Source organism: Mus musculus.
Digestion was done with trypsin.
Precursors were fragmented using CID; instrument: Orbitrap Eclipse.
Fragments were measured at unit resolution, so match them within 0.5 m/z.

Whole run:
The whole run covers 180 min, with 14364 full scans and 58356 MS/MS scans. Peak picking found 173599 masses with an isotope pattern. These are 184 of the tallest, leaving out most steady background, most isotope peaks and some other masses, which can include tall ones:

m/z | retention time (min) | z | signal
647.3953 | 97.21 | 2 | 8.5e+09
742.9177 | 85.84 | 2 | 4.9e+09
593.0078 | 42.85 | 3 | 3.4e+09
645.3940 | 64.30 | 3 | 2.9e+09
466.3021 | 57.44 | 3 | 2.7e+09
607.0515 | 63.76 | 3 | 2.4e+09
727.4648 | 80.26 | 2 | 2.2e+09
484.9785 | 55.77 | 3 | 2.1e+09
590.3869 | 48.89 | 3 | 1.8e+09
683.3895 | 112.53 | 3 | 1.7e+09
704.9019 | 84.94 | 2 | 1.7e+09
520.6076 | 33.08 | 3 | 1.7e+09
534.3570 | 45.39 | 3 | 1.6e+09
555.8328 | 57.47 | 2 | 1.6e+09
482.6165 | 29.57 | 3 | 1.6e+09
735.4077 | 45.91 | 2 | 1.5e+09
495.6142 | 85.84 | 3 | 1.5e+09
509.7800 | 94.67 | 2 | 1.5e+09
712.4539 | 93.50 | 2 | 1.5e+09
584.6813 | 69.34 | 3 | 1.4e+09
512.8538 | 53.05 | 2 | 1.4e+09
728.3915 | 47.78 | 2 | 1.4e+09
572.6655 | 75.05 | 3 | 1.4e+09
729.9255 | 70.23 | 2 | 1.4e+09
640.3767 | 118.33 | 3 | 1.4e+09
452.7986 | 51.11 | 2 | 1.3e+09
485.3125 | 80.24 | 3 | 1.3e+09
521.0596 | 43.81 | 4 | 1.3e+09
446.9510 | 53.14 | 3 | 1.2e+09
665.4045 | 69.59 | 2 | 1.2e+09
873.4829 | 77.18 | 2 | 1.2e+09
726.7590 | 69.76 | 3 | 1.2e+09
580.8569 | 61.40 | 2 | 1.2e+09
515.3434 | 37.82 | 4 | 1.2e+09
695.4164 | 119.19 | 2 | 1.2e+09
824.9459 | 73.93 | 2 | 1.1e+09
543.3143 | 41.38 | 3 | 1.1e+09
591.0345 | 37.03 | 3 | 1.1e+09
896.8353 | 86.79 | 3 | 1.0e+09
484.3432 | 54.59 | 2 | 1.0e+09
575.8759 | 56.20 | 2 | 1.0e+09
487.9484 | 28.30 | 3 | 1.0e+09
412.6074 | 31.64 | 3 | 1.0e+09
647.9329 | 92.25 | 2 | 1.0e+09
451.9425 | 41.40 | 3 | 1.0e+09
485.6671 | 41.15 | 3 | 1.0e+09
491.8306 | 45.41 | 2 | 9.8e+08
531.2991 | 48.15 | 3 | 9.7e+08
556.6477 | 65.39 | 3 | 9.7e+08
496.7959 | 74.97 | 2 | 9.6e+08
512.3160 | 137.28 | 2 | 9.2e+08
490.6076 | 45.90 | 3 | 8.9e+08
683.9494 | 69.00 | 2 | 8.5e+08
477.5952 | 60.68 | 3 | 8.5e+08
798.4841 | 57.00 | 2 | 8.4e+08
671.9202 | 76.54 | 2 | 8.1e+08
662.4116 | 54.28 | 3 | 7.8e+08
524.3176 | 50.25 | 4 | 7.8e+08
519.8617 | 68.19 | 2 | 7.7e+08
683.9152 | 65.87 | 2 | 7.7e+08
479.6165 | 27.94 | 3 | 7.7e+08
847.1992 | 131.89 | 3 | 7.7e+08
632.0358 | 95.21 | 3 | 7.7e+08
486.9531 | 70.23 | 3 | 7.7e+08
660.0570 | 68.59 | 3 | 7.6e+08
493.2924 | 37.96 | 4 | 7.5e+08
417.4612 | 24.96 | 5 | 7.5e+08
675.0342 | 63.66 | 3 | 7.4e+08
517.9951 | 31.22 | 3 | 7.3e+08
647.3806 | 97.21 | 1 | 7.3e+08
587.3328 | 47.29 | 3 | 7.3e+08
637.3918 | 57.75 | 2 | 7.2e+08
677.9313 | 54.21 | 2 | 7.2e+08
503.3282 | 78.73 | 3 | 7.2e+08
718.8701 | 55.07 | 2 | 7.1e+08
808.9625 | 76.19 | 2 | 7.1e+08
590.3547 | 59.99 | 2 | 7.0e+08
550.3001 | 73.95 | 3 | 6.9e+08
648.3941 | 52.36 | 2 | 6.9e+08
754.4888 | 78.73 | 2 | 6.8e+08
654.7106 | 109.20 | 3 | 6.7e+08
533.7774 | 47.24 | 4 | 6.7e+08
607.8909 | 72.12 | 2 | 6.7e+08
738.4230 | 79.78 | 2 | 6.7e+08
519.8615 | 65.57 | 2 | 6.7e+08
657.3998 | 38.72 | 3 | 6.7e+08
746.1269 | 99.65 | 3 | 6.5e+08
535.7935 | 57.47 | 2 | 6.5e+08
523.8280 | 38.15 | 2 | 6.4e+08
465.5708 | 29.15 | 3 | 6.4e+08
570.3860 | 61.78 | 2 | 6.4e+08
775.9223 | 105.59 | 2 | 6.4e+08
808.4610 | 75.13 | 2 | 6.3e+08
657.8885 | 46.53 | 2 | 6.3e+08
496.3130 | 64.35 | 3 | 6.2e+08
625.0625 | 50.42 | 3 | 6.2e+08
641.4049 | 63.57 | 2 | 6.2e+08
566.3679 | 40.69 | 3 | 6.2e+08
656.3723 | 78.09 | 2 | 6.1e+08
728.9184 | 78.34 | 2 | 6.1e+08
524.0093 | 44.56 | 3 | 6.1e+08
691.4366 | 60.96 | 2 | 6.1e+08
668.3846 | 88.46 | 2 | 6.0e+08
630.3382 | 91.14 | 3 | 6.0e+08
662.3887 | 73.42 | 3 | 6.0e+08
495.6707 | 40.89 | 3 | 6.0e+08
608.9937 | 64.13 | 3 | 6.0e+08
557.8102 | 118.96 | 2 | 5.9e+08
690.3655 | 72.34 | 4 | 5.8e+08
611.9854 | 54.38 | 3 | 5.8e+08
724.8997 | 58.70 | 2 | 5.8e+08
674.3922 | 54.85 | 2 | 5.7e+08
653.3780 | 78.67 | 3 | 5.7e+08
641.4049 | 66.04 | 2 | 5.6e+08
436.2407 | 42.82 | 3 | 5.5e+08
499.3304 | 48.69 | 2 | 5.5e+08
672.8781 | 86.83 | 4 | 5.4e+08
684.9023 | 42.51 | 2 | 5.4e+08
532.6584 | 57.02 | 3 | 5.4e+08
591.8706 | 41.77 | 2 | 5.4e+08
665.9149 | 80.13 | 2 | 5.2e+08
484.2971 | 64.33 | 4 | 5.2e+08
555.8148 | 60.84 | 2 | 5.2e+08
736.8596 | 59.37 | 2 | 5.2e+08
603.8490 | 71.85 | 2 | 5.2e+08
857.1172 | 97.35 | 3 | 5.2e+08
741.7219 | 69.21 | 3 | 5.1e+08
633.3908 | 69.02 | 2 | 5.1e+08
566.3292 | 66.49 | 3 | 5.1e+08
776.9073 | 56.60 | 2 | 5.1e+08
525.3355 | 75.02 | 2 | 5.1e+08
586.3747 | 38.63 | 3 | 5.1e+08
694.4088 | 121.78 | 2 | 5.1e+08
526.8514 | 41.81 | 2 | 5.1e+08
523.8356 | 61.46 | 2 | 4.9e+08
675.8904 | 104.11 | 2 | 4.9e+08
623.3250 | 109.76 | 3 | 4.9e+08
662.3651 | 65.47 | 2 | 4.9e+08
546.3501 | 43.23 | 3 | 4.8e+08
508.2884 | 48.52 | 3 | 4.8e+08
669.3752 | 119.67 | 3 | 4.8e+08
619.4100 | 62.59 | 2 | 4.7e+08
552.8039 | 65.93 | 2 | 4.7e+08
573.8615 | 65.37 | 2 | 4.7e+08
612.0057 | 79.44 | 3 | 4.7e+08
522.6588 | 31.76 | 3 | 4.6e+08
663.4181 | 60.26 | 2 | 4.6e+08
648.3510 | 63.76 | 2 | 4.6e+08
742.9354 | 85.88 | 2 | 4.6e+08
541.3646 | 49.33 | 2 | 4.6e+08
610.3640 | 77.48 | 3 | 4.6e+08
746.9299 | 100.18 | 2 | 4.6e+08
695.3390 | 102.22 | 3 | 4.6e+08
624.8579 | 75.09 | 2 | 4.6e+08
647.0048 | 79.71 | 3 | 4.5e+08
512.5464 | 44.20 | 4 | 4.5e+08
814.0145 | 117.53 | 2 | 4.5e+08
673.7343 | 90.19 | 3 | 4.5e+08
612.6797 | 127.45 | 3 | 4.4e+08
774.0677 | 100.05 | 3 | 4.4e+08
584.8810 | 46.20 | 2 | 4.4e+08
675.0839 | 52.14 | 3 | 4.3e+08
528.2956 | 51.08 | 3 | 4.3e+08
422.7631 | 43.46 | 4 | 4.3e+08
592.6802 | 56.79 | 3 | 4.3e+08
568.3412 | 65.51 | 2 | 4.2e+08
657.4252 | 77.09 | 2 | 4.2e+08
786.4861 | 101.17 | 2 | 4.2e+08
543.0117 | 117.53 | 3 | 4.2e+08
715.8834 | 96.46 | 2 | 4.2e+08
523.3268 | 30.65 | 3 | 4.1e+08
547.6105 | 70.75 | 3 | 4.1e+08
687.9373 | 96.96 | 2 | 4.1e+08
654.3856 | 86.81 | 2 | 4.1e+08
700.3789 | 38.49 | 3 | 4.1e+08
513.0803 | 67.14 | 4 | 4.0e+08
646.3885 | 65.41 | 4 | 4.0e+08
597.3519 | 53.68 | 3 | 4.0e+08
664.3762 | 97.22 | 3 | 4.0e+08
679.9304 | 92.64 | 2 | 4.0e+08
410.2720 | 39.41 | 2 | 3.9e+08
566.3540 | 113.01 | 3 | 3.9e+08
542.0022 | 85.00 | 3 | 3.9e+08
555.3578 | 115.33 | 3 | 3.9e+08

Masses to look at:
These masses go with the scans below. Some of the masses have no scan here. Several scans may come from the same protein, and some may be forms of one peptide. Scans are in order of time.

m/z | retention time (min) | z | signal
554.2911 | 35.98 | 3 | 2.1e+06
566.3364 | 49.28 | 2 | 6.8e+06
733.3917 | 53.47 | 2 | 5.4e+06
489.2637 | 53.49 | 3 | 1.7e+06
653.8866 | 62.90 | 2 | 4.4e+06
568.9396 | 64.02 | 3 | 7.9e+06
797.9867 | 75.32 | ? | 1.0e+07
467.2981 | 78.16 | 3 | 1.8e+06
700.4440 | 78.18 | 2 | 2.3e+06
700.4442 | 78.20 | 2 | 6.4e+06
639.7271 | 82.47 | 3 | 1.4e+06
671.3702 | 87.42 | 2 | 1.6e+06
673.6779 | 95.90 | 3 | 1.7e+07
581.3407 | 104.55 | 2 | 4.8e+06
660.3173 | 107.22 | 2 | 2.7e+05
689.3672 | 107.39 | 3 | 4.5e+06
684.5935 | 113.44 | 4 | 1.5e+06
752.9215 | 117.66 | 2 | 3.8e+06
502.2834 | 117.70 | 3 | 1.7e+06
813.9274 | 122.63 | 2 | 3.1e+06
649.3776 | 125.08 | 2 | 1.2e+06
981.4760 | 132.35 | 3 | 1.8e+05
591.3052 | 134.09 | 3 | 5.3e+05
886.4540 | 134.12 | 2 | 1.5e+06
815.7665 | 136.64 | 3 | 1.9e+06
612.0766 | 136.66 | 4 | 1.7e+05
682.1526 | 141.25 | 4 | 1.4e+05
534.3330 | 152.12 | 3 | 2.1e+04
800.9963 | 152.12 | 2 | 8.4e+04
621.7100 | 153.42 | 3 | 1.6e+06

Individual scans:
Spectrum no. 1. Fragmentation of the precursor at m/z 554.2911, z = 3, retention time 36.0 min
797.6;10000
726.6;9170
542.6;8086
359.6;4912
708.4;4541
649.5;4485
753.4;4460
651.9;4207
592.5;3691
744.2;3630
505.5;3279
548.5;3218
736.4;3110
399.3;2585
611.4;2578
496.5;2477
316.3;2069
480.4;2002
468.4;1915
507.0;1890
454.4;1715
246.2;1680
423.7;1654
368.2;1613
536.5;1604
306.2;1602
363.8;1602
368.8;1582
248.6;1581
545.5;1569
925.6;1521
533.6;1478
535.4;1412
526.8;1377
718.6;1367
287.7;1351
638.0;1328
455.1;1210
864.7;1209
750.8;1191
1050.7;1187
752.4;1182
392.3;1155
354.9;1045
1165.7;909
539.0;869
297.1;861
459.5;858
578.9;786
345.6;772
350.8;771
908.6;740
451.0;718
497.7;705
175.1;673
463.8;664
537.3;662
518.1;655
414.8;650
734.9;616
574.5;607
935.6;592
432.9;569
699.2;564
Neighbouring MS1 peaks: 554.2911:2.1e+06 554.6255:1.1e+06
Candidate: [+304.2071]-SLSGSQADDHIAR, probability 99%
Matched peaks: y(1) = 175.1, y(2) = 246.2, y(3) = 359.6, y(4) = 496.5, y(5) = 611.4, y(6) = 726.6, y(6)^2 = 363.8, y(7) = 797.6, y(7)^2 = 399.3, y(8) = 925.6, y(9)^2 = 507.0, y(10)^2 = 535.4, y(11)^2 = 578.9, b(1) = 392.3, b(2) = 505.5, b(3) = 592.5, b(4) = 649.5, b(5) = 736.4, b(6) = 864.7, b(6)^2 = 432.9, b(7) = 935.6, b(7)^2 = 468.4, b(8) = 1050.7, b(9) = 1165.7, b(10)^2 = 651.9, b(11)^2 = 708.4, b(12)^2 = 744.2, y(6)-H2O^2 = 354.9, y(8)-NH3 = 908.6, y(8)-H2O^2 = 454.4, b(5)-H2O = 718.6, b(7)-H2O^2 = 459.5, b(12)-H2O^2 = 734.9, prec-H2O^3 = 548.5

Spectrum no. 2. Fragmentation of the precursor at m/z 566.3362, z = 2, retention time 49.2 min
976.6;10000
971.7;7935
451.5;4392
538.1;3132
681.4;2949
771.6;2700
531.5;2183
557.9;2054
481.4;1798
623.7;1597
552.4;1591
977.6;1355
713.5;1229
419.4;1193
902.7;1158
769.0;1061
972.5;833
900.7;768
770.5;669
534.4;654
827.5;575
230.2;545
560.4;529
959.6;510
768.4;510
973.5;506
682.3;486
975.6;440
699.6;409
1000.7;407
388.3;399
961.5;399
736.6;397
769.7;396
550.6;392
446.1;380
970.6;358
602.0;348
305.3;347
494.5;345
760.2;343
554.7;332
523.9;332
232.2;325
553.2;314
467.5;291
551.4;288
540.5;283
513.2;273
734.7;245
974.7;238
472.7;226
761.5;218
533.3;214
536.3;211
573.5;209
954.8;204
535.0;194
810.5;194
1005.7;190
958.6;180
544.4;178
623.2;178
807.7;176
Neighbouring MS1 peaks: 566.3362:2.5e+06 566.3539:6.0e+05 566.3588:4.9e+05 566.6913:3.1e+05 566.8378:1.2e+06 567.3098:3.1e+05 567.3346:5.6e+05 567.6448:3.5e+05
Candidate: none found

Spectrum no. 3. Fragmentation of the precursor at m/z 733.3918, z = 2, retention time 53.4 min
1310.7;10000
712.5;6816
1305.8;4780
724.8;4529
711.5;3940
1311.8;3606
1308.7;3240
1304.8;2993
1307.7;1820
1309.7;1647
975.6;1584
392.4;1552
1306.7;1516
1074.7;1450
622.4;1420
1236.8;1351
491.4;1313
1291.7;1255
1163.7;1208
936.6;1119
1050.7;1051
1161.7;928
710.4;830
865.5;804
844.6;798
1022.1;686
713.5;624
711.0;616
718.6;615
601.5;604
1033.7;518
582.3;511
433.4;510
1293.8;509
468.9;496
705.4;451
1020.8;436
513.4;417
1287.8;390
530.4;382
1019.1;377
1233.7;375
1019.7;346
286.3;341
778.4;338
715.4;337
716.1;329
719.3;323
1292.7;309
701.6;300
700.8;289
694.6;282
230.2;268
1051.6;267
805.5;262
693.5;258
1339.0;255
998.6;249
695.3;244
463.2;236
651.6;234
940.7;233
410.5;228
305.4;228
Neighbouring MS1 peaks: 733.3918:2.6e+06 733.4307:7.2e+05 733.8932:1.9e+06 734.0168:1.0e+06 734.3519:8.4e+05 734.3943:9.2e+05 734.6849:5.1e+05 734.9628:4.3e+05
Candidate: [+304.2071]-SVMDQANLQR, probability 99%
Matched peaks: y(4) = 530.4, y(5) = 601.5, y(7) = 844.6, y(8) = 975.6, y(9) = 1074.7, b(1) = 392.4, b(2) = 491.4, b(3) = 622.4, b(5) = 865.5, b(6) = 936.6, b(7) = 1050.7, b(8) = 1163.7, b(9) = 1291.7, y(2)-NH3 = 286.3, y(4)-NH3 = 513.4, y(6)-NH3 = 712.5, b(7)-NH3 = 1033.7, prec-H2O^2 = 724.8, y(6)-NH3 iso1 = 713.5, b(7) iso1 = 1051.6, b(9) iso1 = 1292.7

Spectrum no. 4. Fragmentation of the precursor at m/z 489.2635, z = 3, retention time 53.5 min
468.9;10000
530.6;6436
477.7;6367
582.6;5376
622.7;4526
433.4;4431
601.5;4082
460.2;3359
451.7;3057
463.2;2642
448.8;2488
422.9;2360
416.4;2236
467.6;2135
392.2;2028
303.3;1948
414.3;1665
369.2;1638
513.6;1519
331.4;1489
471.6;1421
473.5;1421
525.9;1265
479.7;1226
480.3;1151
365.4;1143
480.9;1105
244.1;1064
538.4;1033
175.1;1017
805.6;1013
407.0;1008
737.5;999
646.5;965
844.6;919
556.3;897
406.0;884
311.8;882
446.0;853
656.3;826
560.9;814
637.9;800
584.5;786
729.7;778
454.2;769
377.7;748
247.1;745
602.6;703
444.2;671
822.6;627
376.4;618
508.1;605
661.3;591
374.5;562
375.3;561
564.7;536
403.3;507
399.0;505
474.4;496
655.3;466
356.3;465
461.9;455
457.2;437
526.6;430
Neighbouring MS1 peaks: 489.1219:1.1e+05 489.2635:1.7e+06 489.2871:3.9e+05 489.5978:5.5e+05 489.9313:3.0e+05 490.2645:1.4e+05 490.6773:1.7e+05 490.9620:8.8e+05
The same neutral mass as scan 3, at another charge and at about the same time. The peaks in common include that scan's b(1), b(3), y(4), y(5) and y(7).
Candidate: [+304.2071]-SVMDQANLQR, probability 99%
Matched peaks: y(1) = 175.1, y(2) = 303.3, y(3) = 416.4, y(4) = 530.6, y(5) = 601.5, y(6) = 729.7, y(6)^2 = 365.4, y(7) = 844.6, y(7)^2 = 422.9, b(1) = 392.2, b(3) = 622.7, b(4) = 737.5, b(5)^2 = 433.4, b(6)^2 = 468.9, b(7)^2 = 525.9, b(8)^2 = 582.6, b(9)^2 = 646.5, b(2)-H2O = 473.5, b(2)-H2O iso1 = 474.4, y(5) iso1 = 602.6

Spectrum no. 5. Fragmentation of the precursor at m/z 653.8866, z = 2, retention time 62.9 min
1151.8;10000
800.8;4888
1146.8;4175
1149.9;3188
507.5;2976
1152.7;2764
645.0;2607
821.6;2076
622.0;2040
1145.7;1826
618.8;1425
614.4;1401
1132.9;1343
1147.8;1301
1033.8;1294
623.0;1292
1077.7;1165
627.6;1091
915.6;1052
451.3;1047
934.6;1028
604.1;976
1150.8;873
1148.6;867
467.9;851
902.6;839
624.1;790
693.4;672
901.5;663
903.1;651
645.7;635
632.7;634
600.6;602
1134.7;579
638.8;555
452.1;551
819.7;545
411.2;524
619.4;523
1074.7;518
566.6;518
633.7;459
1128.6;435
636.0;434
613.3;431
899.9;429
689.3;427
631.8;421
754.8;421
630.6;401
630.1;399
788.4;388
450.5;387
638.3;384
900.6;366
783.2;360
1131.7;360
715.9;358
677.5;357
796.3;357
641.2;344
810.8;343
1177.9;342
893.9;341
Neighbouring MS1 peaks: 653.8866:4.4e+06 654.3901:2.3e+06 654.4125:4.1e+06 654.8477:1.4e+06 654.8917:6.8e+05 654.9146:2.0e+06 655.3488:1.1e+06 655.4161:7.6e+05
Candidate: [+304.2071]-SDSVQLVVR, probability 99%
Matched peaks: y(5) = 614.4, y(7) = 800.8, y(8) = 915.6, b(2) = 507.5, b(4) = 693.4, b(5) = 821.6, b(6) = 934.6, b(7) = 1033.8, b(8) = 1132.9, prec-H2O^2 = 645.0

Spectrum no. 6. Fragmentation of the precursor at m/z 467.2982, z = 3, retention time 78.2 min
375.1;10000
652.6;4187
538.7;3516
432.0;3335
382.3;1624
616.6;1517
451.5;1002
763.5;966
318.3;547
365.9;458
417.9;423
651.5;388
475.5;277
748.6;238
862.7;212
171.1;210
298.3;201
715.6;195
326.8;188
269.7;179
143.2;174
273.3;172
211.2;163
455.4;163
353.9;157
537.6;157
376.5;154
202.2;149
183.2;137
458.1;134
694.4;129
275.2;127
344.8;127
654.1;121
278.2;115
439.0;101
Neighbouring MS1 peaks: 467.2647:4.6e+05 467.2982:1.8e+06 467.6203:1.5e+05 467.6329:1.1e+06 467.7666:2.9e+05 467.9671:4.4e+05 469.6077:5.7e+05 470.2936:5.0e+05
Candidate: [+304.2071]-AYIPISK[+304.2071], probability 98%
Matched peaks: y(1) = 451.5, y(2) = 538.7, y(3) = 651.5, y(4) = 748.6, y(4)^2 = 375.1, b(3) = 652.6, b(5) = 862.7, b(6)^2 = 475.5, y(4)-H2O^2 = 365.9

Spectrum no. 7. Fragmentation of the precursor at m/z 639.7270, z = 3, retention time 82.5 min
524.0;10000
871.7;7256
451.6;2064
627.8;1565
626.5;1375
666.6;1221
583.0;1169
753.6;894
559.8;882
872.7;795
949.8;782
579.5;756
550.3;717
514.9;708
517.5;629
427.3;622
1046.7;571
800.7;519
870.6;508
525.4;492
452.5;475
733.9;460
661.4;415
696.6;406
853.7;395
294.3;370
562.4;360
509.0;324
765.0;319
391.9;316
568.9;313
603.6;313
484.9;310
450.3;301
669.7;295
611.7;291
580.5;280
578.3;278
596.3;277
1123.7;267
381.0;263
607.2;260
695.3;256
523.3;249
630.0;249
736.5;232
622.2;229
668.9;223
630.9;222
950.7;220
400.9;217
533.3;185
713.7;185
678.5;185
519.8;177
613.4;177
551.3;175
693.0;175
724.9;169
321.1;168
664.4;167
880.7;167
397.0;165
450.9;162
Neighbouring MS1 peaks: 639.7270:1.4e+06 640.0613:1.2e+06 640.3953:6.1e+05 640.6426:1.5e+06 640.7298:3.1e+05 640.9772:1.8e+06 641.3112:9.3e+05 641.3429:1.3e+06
Candidate: [+304.2071]-VIPVSAPPVSSQK[+304.2071], probability 99%
Matched peaks: y(1) = 451.6, y(2) = 579.5, y(3) = 666.6, y(4) = 753.6, y(6) = 949.8, y(7) = 1046.7, y(7)^2 = 524.0, y(8)^2 = 559.8, b(2) = 517.5, b(5) = 800.7, b(6) = 871.7, b(7)^2 = 484.9, b(9)^2 = 583.0, b(10)^2 = 626.5, y(4)-NH3 = 736.5, b(6)-H2O = 853.7, y(1) iso1 = 452.5, y(2) iso1 = 580.5, b(6) iso1 = 872.7, y(6) iso1 = 950.7

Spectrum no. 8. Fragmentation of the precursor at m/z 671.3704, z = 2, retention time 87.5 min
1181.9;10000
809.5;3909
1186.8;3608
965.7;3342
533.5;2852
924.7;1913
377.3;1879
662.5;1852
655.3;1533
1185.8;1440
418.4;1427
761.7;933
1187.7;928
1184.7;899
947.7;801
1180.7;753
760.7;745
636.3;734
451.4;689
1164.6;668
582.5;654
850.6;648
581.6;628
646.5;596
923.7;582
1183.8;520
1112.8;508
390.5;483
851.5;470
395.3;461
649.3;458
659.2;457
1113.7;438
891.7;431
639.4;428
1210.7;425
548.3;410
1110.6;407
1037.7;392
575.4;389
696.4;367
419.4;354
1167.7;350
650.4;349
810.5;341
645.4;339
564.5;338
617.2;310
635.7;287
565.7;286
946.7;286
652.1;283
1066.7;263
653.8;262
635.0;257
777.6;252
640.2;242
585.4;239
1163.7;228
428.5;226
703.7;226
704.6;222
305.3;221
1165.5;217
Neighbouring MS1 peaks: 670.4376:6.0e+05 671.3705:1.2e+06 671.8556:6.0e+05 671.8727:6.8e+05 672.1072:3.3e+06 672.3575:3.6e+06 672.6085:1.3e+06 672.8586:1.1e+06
Candidate: [+304.2071]-LDIGFDTTR, probability 99%
Matched peaks: y(3) = 377.3, y(5) = 639.4, y(6) = 696.4, y(7) = 809.5, y(8) = 924.7, b(1) = 418.4, b(2) = 533.5, b(3) = 646.5, b(5) = 850.6, b(6) = 965.7, b(7) = 1066.7, b(8) = 1167.7, b(6)-H2O = 947.7, a(1) = 390.5, prec-H2O^2 = 662.5, b(1) iso1 = 419.4, y(7) iso1 = 810.5

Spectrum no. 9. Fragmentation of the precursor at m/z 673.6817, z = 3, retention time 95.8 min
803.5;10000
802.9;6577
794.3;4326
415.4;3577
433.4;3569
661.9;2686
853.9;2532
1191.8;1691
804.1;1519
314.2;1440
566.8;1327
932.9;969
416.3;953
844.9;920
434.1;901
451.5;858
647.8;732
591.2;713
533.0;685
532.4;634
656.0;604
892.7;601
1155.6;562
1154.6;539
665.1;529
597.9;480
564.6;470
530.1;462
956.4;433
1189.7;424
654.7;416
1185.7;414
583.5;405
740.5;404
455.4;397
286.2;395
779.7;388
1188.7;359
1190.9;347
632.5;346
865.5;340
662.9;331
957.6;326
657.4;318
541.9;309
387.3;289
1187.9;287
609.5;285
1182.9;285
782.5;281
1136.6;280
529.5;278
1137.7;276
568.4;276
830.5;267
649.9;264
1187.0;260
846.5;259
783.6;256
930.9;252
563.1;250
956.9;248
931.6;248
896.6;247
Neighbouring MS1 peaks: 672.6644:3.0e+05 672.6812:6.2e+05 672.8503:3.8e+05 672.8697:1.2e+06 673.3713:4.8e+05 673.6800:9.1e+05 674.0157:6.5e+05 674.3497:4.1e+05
Candidate: [+42.0106]-SALTPPTDMPTPTTDK[+304.2071], probability 75%
Matched peaks: y(1) = 451.5, y(2) = 566.8, y(5) = 865.5, y(12)^2 = 802.9, y(13)^2 = 853.9, b(3) = 314.2, b(4) = 415.4, b(6) = 609.5, b(11) = 1154.6, a(3) = 286.2, y(1)-H2O or y(5)^2 = 433.4, b(4) iso1 = 416.3

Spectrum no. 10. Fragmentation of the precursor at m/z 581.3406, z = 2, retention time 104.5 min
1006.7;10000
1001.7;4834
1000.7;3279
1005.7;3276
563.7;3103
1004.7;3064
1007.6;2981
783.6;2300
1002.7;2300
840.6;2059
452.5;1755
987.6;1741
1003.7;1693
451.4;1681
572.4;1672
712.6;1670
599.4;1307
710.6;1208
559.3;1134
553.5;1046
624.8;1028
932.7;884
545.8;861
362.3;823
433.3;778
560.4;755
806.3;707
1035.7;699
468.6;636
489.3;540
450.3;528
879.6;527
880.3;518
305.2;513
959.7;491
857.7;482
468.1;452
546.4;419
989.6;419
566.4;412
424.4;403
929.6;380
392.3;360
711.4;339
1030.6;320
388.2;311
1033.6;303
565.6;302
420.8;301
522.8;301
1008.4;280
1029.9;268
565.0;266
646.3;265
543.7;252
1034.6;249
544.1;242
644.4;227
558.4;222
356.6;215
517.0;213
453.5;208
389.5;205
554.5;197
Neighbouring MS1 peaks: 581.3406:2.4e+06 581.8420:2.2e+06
Candidate: [+304.2071]-FFIAGFR, probability 99%
Matched peaks: y(4) = 450.3, y(6) = 710.6, b(1) = 452.5, b(2) = 599.4, b(3) = 712.6, b(4) = 783.6, b(5) = 840.6, b(6) = 987.6, y(2)-NH3 = 305.2, y(3)-NH3 = 362.3, y(4)-NH3 = 433.3, y(5)-NH3 = 546.4, a(1) = 424.4, a(6) = 959.7, prec-H2O^2 = 572.4, b(1) iso1 = 453.5, y(6) iso1 = 711.4

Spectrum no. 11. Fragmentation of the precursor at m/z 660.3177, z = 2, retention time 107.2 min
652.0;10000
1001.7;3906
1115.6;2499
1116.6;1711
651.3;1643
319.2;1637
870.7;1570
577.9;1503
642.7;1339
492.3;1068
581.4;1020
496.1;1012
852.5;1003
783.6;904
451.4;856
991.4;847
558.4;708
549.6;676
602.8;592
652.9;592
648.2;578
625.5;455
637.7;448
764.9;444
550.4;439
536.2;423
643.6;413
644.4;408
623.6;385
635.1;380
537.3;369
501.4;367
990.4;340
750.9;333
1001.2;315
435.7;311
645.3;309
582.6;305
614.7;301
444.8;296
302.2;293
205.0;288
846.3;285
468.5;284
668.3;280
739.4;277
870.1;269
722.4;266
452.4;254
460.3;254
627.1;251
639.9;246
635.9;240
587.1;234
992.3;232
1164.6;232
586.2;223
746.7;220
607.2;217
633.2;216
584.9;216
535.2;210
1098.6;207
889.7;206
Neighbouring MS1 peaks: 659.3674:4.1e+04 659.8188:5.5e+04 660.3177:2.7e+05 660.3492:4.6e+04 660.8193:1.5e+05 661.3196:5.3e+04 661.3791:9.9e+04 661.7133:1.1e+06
Candidate: [+304.2071]-YISDSMNW, probability 99%
Matched peaks: y(2) = 319.2, y(6) = 739.4, y(7) = 852.5, b(1) = 468.5, b(2) = 581.4, b(4) = 783.6, b(5) = 870.7, b(6) = 1001.7, b(7) = 1115.6, y(2)-NH3 = 302.2, b(7)-NH3 = 1098.6, prec-H2O^2 = 651.3, b(2) iso1 = 582.6, b(7) iso1 = 1116.6

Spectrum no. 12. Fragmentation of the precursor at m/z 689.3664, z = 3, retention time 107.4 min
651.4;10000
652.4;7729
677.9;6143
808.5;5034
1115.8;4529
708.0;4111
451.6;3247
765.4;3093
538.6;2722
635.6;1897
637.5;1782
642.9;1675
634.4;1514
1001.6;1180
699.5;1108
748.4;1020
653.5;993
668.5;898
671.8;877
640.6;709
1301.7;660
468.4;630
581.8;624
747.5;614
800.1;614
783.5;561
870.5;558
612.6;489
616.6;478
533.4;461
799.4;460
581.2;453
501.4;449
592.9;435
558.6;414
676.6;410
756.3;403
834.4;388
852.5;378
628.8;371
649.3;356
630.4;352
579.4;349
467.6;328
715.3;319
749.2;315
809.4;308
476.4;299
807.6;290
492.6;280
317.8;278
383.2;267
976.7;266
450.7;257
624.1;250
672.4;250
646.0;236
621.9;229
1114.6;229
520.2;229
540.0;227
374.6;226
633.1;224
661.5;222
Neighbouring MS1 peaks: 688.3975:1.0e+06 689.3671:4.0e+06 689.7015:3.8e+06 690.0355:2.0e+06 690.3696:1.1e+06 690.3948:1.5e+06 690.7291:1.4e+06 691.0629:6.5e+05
Against scan 11, the neutral mass is about 746.46 Da heavier. The peaks in common include scan 11's b(1), b(4), b(5), b(6) and b(7).
Candidate: [+304.2071]-YISDSMNWLNSK[+304.2071], probability 99%
Matched peaks: y(1) = 451.6, y(2) = 538.6, y(6)^2 = 533.4, b(1) = 468.4, b(3) = 668.5, b(4) = 783.5, b(5) = 870.5, b(6) = 1001.6, b(6)^2 = 501.4, b(7) = 1115.8, b(7)^2 = 558.6, b(8) = 1301.7, b(8)^2 = 651.4, b(9)^2 = 708.0, b(11)^2 = 808.5, y(3)-H2O = 634.4, y(3)-NH3 = 635.6, y(4)-NH3 = 748.4, b(5)-H2O = 852.5, a(3) = 640.6

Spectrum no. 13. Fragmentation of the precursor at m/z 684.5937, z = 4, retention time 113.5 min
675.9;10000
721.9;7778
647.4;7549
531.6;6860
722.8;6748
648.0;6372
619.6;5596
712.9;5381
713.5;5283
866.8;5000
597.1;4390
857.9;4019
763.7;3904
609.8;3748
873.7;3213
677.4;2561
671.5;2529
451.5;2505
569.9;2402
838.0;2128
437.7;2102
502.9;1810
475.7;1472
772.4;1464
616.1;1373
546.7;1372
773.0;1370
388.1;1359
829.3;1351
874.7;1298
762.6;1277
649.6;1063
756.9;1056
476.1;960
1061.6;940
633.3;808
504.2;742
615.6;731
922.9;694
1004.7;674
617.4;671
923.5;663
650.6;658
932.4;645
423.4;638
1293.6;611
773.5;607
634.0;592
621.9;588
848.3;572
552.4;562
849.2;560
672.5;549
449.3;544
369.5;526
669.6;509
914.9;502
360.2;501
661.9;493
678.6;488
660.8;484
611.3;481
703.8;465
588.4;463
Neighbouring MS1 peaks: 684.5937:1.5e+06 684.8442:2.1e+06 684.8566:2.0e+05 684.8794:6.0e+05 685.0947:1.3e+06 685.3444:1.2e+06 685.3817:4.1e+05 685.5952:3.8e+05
Candidate: [+304.2071]-LQMPVMGMTPADDFC[+57.0215]QGTK[+304.2071], probability 99%
Matched peaks: y(1) = 451.5, y(2) = 552.4, y(3) = 609.8, y(4)^2 = 369.5, y(10)^2 = 721.9, y(11)^2 = 772.4, y(12)^2 = 838.0, y(13)^2 = 866.8, b(2) = 546.7, b(3) = 677.4, b(4)^2 = 388.1, b(5) = 873.7, b(5)^2 = 437.7, b(6) = 1004.7, b(6)^2 = 502.9, b(7) = 1061.6, b(7)^2 = 531.6, b(8)^2 = 597.1, b(9)^2 = 647.4, y(12)-H2O^2 = 829.3, a(3) = 649.6, b(5) iso1 = 874.7

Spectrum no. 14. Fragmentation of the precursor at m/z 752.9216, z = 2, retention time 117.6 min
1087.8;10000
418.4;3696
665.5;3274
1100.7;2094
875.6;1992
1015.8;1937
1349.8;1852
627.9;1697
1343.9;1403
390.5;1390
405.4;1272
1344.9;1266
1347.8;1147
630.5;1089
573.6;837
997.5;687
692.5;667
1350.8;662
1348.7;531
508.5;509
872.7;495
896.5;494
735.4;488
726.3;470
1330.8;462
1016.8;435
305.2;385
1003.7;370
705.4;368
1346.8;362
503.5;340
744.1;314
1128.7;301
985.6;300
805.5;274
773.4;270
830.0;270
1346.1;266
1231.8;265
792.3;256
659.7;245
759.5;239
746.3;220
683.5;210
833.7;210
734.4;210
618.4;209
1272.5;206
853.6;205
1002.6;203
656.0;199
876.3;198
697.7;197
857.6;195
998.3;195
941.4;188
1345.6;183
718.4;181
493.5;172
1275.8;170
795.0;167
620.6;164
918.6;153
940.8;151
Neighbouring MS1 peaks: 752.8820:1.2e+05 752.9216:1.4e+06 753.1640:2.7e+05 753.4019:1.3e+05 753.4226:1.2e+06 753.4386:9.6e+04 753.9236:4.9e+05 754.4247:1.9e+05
Candidate: [+304.2071]-IPDEIIDMVR, probability 99%
Matched peaks: y(3) = 405.4, y(7) = 875.6, y(9) = 1087.8, b(1) = 418.4, b(3) = 630.5, b(4) = 759.5, b(5) = 872.7, b(6) = 985.6, b(7) = 1100.7, b(8) = 1231.8, b(9) = 1330.8, y(7)-H2O = 857.6, a(1) = 390.5, prec-H2O^2 = 744.1

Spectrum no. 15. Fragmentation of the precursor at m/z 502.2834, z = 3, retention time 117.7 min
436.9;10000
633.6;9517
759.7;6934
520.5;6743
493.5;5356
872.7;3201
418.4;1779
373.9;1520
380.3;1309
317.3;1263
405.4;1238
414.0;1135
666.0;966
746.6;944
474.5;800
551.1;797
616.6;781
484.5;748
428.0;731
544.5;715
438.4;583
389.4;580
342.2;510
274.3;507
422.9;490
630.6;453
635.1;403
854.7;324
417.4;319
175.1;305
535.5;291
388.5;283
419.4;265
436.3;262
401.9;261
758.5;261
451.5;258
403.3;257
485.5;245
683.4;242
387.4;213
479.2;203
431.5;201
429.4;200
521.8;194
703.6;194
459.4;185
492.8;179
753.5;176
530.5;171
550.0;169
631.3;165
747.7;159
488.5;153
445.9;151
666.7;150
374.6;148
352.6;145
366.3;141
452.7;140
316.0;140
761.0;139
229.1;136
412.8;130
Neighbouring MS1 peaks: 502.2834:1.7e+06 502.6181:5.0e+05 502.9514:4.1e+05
The same neutral mass as scan 14, in a different charge state and at about the same time. The peaks in common include that scan's b(1), b(3), b(4), b(5) and y(3).
Candidate: [+304.2071]-IPDEIIDMVR, probability 99%
Matched peaks: y(2) = 274.3, y(3) = 405.4, y(4) = 520.5, y(5) = 633.6, y(5)^2 = 317.3, y(6) = 746.6, y(6)^2 = 373.9, y(7)^2 = 438.4, y(9)^2 = 544.5, b(1) = 418.4, b(3) = 630.6, b(4) = 759.7, b(5) = 872.7, b(5)^2 = 436.9, b(6)^2 = 493.5, b(7)^2 = 551.1, b(9)^2 = 666.0, y(3)-H2O = 387.4, y(3)-NH3 = 388.5, b(5)-H2O = 854.7, b(5)-H2O^2 = 428.0, b(6)-H2O^2 = 484.5, b(1) iso1 = 419.4, y(6) iso1 = 747.7

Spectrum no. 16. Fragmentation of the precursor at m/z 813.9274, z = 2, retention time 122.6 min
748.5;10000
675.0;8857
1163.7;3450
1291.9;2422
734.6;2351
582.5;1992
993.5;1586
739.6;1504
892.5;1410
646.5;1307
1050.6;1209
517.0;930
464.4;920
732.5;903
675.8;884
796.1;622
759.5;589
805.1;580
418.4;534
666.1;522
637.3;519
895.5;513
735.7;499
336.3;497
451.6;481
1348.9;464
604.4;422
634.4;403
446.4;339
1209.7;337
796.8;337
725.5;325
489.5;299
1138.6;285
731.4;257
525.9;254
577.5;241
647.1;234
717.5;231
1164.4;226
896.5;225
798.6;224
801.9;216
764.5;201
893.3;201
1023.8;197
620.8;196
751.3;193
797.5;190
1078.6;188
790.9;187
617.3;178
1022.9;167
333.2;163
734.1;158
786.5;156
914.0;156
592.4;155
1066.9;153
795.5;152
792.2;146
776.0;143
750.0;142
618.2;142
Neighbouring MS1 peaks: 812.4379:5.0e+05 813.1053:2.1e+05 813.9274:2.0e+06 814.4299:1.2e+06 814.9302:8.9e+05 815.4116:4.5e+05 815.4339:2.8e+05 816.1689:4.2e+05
Candidate: unidentified

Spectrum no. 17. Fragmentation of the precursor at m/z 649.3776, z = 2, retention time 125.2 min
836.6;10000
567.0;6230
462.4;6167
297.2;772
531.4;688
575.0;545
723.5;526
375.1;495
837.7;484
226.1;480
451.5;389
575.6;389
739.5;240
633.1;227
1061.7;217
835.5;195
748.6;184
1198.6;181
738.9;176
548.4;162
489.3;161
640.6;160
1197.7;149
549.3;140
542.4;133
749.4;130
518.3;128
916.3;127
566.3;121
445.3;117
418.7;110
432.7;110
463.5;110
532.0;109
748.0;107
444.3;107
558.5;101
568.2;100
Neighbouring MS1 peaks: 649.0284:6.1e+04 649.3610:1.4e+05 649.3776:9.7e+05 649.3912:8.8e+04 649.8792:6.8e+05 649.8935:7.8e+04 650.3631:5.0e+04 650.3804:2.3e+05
Candidate: unknown

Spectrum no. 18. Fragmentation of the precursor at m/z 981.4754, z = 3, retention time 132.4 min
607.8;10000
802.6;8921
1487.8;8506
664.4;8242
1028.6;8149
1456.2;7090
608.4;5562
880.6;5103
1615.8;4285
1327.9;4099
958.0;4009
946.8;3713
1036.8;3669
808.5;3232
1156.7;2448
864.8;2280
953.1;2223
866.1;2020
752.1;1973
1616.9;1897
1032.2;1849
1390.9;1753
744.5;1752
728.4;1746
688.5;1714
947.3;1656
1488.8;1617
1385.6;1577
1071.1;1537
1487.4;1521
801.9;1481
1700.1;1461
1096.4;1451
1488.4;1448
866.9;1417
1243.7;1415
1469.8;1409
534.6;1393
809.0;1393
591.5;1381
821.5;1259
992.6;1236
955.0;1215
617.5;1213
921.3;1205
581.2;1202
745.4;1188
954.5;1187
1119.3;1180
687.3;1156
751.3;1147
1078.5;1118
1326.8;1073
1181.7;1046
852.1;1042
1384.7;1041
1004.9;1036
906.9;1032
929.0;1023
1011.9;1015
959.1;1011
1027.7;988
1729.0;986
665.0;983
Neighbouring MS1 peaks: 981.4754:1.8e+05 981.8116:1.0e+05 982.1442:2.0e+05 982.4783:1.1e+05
Candidate: [+304.2071]-SGPAANPEWIQPFSYLEC[+57.0215]GDLMR, probability 99%
Matched peaks: y(4) = 534.6, y(5) = 591.5, y(6) = 751.3, y(7) = 880.6, y(9) = 1156.7, y(10) = 1243.7, y(11) = 1390.9, y(12) = 1487.8, y(12)^2 = 744.5, y(13) = 1615.8, y(13)^2 = 808.5, y(14) = 1729.0, y(15)^2 = 958.0, y(17)^2 = 1071.1, b(4) = 617.5, b(5) = 688.5, b(6) = 802.6, b(8) = 1028.6, b(10) = 1327.9, b(11)^2 = 728.4, b(13) = 1700.1, b(16)^2 = 1032.2, b(22)^2 = 1384.7, y(18)-H2O^2 = 1119.3, y(13) iso1 = 1616.9

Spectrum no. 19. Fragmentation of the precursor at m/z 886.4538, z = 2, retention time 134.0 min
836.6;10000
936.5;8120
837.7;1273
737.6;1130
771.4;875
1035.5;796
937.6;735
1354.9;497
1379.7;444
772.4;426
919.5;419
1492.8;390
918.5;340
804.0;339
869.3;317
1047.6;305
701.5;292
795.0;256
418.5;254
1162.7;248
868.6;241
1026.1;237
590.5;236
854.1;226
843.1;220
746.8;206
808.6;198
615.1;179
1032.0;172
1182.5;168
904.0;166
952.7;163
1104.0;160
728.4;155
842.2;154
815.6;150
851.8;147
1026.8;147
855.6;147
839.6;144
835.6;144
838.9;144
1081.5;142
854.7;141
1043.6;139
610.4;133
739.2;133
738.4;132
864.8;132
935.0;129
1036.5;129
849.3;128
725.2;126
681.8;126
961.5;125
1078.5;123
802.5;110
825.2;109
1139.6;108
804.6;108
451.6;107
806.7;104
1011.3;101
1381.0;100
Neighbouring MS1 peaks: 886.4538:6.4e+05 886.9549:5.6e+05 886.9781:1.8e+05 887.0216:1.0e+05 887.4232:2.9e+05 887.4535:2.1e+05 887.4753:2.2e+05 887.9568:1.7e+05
Candidate: [+304.2071]-ITAFVPNDGC[+57.0215]LNF, probability 99%
Matched peaks: y(8) = 936.5, y(9) = 1035.5, b(1) = 418.5, b(3) = 590.5, b(4) = 737.6, b(5) = 836.6, b(7) = 1047.6, b(8) = 1162.7, b(10) = 1379.7, b(11) = 1492.8, y(8)-H2O = 918.5, y(8)-NH3 = 919.5, b(4) iso1 = 738.4, b(5) iso1 = 837.7, y(8) iso1 = 937.6, y(9) iso1 = 1036.5

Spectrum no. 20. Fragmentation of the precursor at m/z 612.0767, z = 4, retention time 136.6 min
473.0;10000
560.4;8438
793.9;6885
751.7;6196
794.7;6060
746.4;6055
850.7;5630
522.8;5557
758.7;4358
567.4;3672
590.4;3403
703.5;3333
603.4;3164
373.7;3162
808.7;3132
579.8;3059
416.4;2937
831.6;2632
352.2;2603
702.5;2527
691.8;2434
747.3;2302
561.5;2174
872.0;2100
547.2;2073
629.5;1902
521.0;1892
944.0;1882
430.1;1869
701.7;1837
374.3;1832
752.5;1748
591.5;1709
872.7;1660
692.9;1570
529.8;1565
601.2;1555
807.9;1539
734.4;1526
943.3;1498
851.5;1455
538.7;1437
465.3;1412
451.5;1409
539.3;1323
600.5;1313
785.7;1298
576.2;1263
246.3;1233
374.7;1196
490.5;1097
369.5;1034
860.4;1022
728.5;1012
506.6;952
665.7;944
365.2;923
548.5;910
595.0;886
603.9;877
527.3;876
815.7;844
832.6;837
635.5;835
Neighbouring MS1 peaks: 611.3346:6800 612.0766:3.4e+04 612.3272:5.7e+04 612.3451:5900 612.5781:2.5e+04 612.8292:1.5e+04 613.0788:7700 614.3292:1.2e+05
Candidate: [+304.2071]-GDILQIVDQNDALWWQAR, probability 99%
Matched peaks: y(2) = 246.3, y(3) = 374.3, y(4) = 560.4, y(5) = 746.4, y(5)^2 = 373.7, y(12)^2 = 751.7, y(13)^2 = 807.9, y(14)^2 = 872.0, b(3) = 590.4, b(4) = 703.5, b(5) = 831.6, b(11)^2 = 758.7, b(12)^2 = 793.9, b(13)^2 = 850.7, y(5)-H2O = 728.5, y(4) iso1 = 561.5, b(3) iso1 = 591.5, y(5) iso1 = 747.3, b(5) iso1 = 832.6

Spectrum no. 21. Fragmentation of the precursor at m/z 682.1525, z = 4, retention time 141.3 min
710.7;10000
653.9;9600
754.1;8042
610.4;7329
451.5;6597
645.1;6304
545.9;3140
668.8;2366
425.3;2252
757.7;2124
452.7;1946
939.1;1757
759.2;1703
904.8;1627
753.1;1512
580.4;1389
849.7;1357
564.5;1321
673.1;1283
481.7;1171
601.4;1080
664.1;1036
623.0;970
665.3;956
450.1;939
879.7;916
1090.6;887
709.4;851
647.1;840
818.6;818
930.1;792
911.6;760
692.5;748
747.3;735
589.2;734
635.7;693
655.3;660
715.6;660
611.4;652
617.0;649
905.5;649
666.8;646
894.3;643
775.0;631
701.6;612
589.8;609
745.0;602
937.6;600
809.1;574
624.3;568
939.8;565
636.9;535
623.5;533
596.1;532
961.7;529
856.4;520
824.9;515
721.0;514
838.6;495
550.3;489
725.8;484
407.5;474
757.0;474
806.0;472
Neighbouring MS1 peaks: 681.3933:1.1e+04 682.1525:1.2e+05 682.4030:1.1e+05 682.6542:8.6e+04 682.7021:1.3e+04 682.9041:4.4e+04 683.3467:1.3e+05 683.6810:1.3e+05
Candidate: [+304.2071]-ILLLFGESELSPTATPSTLK[+304.2071], probability 99%
Matched peaks: y(1) = 451.5, y(2) = 564.5, y(5) = 849.7, y(5)^2 = 425.3, y(9)^2 = 610.4, y(10)^2 = 653.9, y(12)^2 = 775.0, y(13)^2 = 818.6, y(15)^2 = 911.6, b(4) = 757.7, b(5) = 904.8, b(6) = 961.7, b(6)^2 = 481.7, b(11)^2 = 754.1, b(15)^2 = 939.1, b(14)-H2O^2 = 879.7, y(11)^2 or b(10)^2 = 710.7, y(1) iso1 = 452.7

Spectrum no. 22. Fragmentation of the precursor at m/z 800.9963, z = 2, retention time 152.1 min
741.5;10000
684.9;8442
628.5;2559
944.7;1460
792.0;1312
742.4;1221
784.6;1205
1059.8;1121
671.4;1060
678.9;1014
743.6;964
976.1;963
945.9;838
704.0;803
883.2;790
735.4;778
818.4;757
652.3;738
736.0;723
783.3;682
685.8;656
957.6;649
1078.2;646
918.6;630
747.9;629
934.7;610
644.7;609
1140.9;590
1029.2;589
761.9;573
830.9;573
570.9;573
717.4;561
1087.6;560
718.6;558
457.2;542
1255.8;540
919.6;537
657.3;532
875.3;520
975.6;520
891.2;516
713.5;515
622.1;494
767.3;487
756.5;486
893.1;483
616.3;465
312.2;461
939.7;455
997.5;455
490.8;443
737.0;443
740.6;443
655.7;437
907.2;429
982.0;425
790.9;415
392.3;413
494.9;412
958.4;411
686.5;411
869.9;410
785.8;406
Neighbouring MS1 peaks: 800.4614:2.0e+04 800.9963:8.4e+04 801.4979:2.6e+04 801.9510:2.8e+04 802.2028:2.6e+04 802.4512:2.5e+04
Candidate: [+304.2071]-LLIVSNPVDILT, probability 85%
Matched peaks: y(6) = 657.3, y(9) = 957.6, b(3) = 644.7, b(6) = 944.7, b(8) = 1140.9, b(9) = 1255.8, y(9)-H2O = 939.7, prec-H2O^2 = 792.0

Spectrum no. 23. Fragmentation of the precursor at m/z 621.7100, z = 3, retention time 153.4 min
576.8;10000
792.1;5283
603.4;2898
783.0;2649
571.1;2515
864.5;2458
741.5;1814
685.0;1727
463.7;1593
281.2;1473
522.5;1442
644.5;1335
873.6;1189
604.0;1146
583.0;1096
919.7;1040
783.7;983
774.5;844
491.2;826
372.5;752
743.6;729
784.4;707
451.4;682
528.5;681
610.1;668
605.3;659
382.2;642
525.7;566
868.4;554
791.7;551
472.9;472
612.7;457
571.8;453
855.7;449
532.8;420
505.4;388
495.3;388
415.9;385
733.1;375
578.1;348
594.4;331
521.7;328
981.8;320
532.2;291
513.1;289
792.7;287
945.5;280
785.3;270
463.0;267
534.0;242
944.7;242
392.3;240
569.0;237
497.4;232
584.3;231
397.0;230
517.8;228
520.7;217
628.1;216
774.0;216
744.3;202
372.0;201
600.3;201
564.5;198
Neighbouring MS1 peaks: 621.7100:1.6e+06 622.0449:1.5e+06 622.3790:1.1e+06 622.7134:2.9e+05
Against scan 22, this peptide measures about 262.13 Da heavier. Recurring here: scan 22's b(3) and b(6). Moved by the same mass: scan 22's y(6) to 919.7 (y(8) here).
Candidate: [+304.2071]-LLIVSNPVDILTYV, probability 90%
Matched peaks: y(2) = 281.2, y(3) = 382.2, y(4) = 495.3, y(8) = 919.7, b(3) = 644.5, b(4) = 743.6, b(6) = 944.7, b(8)^2 = 571.1, b(10)^2 = 685.0, b(11)^2 = 741.5, b(12)^2 = 792.1, b(13)^2 = 873.6, b(12)-H2O^2 = 783.0, b(13)-H2O^2 = 864.5

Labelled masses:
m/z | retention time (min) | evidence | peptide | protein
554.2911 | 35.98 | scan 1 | [+304.2071]-SLSGSQADDHIAR | Dpysl4
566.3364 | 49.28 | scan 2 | no label | -
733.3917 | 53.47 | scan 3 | [+304.2071]-SVMDQANLQR | Hspa4l
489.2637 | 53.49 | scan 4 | [+304.2071]-SVMDQANLQR | Hspa4l
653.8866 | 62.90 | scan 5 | [+304.2071]-SDSVQLVVR | Arr3
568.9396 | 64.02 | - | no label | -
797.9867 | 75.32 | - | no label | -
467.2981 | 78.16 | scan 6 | [+304.2071]-AYIPISK[+304.2071] | Gpnmb
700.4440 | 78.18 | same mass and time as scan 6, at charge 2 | [+304.2071]-AYIPISK[+304.2071] | Gpnmb
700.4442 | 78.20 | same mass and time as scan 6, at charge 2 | [+304.2071]-AYIPISK[+304.2071] | Gpnmb
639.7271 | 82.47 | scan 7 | [+304.2071]-VIPVSAPPVSSQK[+304.2071] | Mpp4
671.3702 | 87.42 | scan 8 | [+304.2071]-LDIGFDTTR | Col6a3
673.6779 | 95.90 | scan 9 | [+42.0106]-SALTPPTDMPTPTTDK[+304.2071] (uncertain) | Rufy3, if the peptide is right
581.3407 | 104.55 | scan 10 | [+304.2071]-FFIAGFR | Mpp4
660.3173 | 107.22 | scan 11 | [+304.2071]-YISDSMNW | Hspa4l
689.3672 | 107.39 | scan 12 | [+304.2071]-YISDSMNWLNSK[+304.2071] | Hspa4l
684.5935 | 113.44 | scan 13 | [+304.2071]-LQMPVMGMTPADDFC[+57.0215]QGTK[+304.2071] | Dpysl4
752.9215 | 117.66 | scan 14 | [+304.2071]-IPDEIIDMVR | Lsm4
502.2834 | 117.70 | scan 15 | [+304.2071]-IPDEIIDMVR | Lsm4
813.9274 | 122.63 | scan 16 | no label | -
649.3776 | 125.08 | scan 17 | no label | -
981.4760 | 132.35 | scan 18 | [+304.2071]-SGPAANPEWIQPFSYLEC[+57.0215]GDLMR | Fcsk
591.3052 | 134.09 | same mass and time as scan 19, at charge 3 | [+304.2071]-ITAFVPNDGC[+57.0215]LNF | Rps23
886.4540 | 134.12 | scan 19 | [+304.2071]-ITAFVPNDGC[+57.0215]LNF | Rps23
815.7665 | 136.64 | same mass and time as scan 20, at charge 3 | [+304.2071]-GDILQIVDQNDALWWQAR | Mpp4
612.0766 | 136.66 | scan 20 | [+304.2071]-GDILQIVDQNDALWWQAR | Mpp4
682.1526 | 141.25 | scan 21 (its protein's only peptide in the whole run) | [+304.2071]-ILLLFGESELSPTATPSTLK[+304.2071] | Nfatc2ip (rests on one peptide)
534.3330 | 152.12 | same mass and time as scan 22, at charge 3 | [+304.2071]-LLIVSNPVDILT | Ldha
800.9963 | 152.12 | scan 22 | [+304.2071]-LLIVSNPVDILT | Ldha
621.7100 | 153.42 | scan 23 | [+304.2071]-LLIVSNPVDILTYV | Ldha

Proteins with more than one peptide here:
- Scans 1 and 13: 2 peptides of Dihydropyrimidinase-related protein 4 (Dpysl4, O35098). These scans cover residues 76-94 and 540-552 of its 572 residues.
- Scans 3, 4, 11 and 12: 3 peptides of Heat shock 70 kDa protein 4L (Hspa4l, P48722). These scans cover residues 323-332 and 740-751 of its 838 residues.
- Scans 7, 10 and 20: 3 peptides of MAGUK p55 subfamily member 4 (Mpp4, Q6P7F1). These scans cover residues 230-242, 272-289 and 373-379 of its 635 residues.
- Scans 22 and 23: 2 peptides of L-lactate dehydrogenase A chain (Ldha, P06151). These scans cover residues 133-146 of its 332 residues.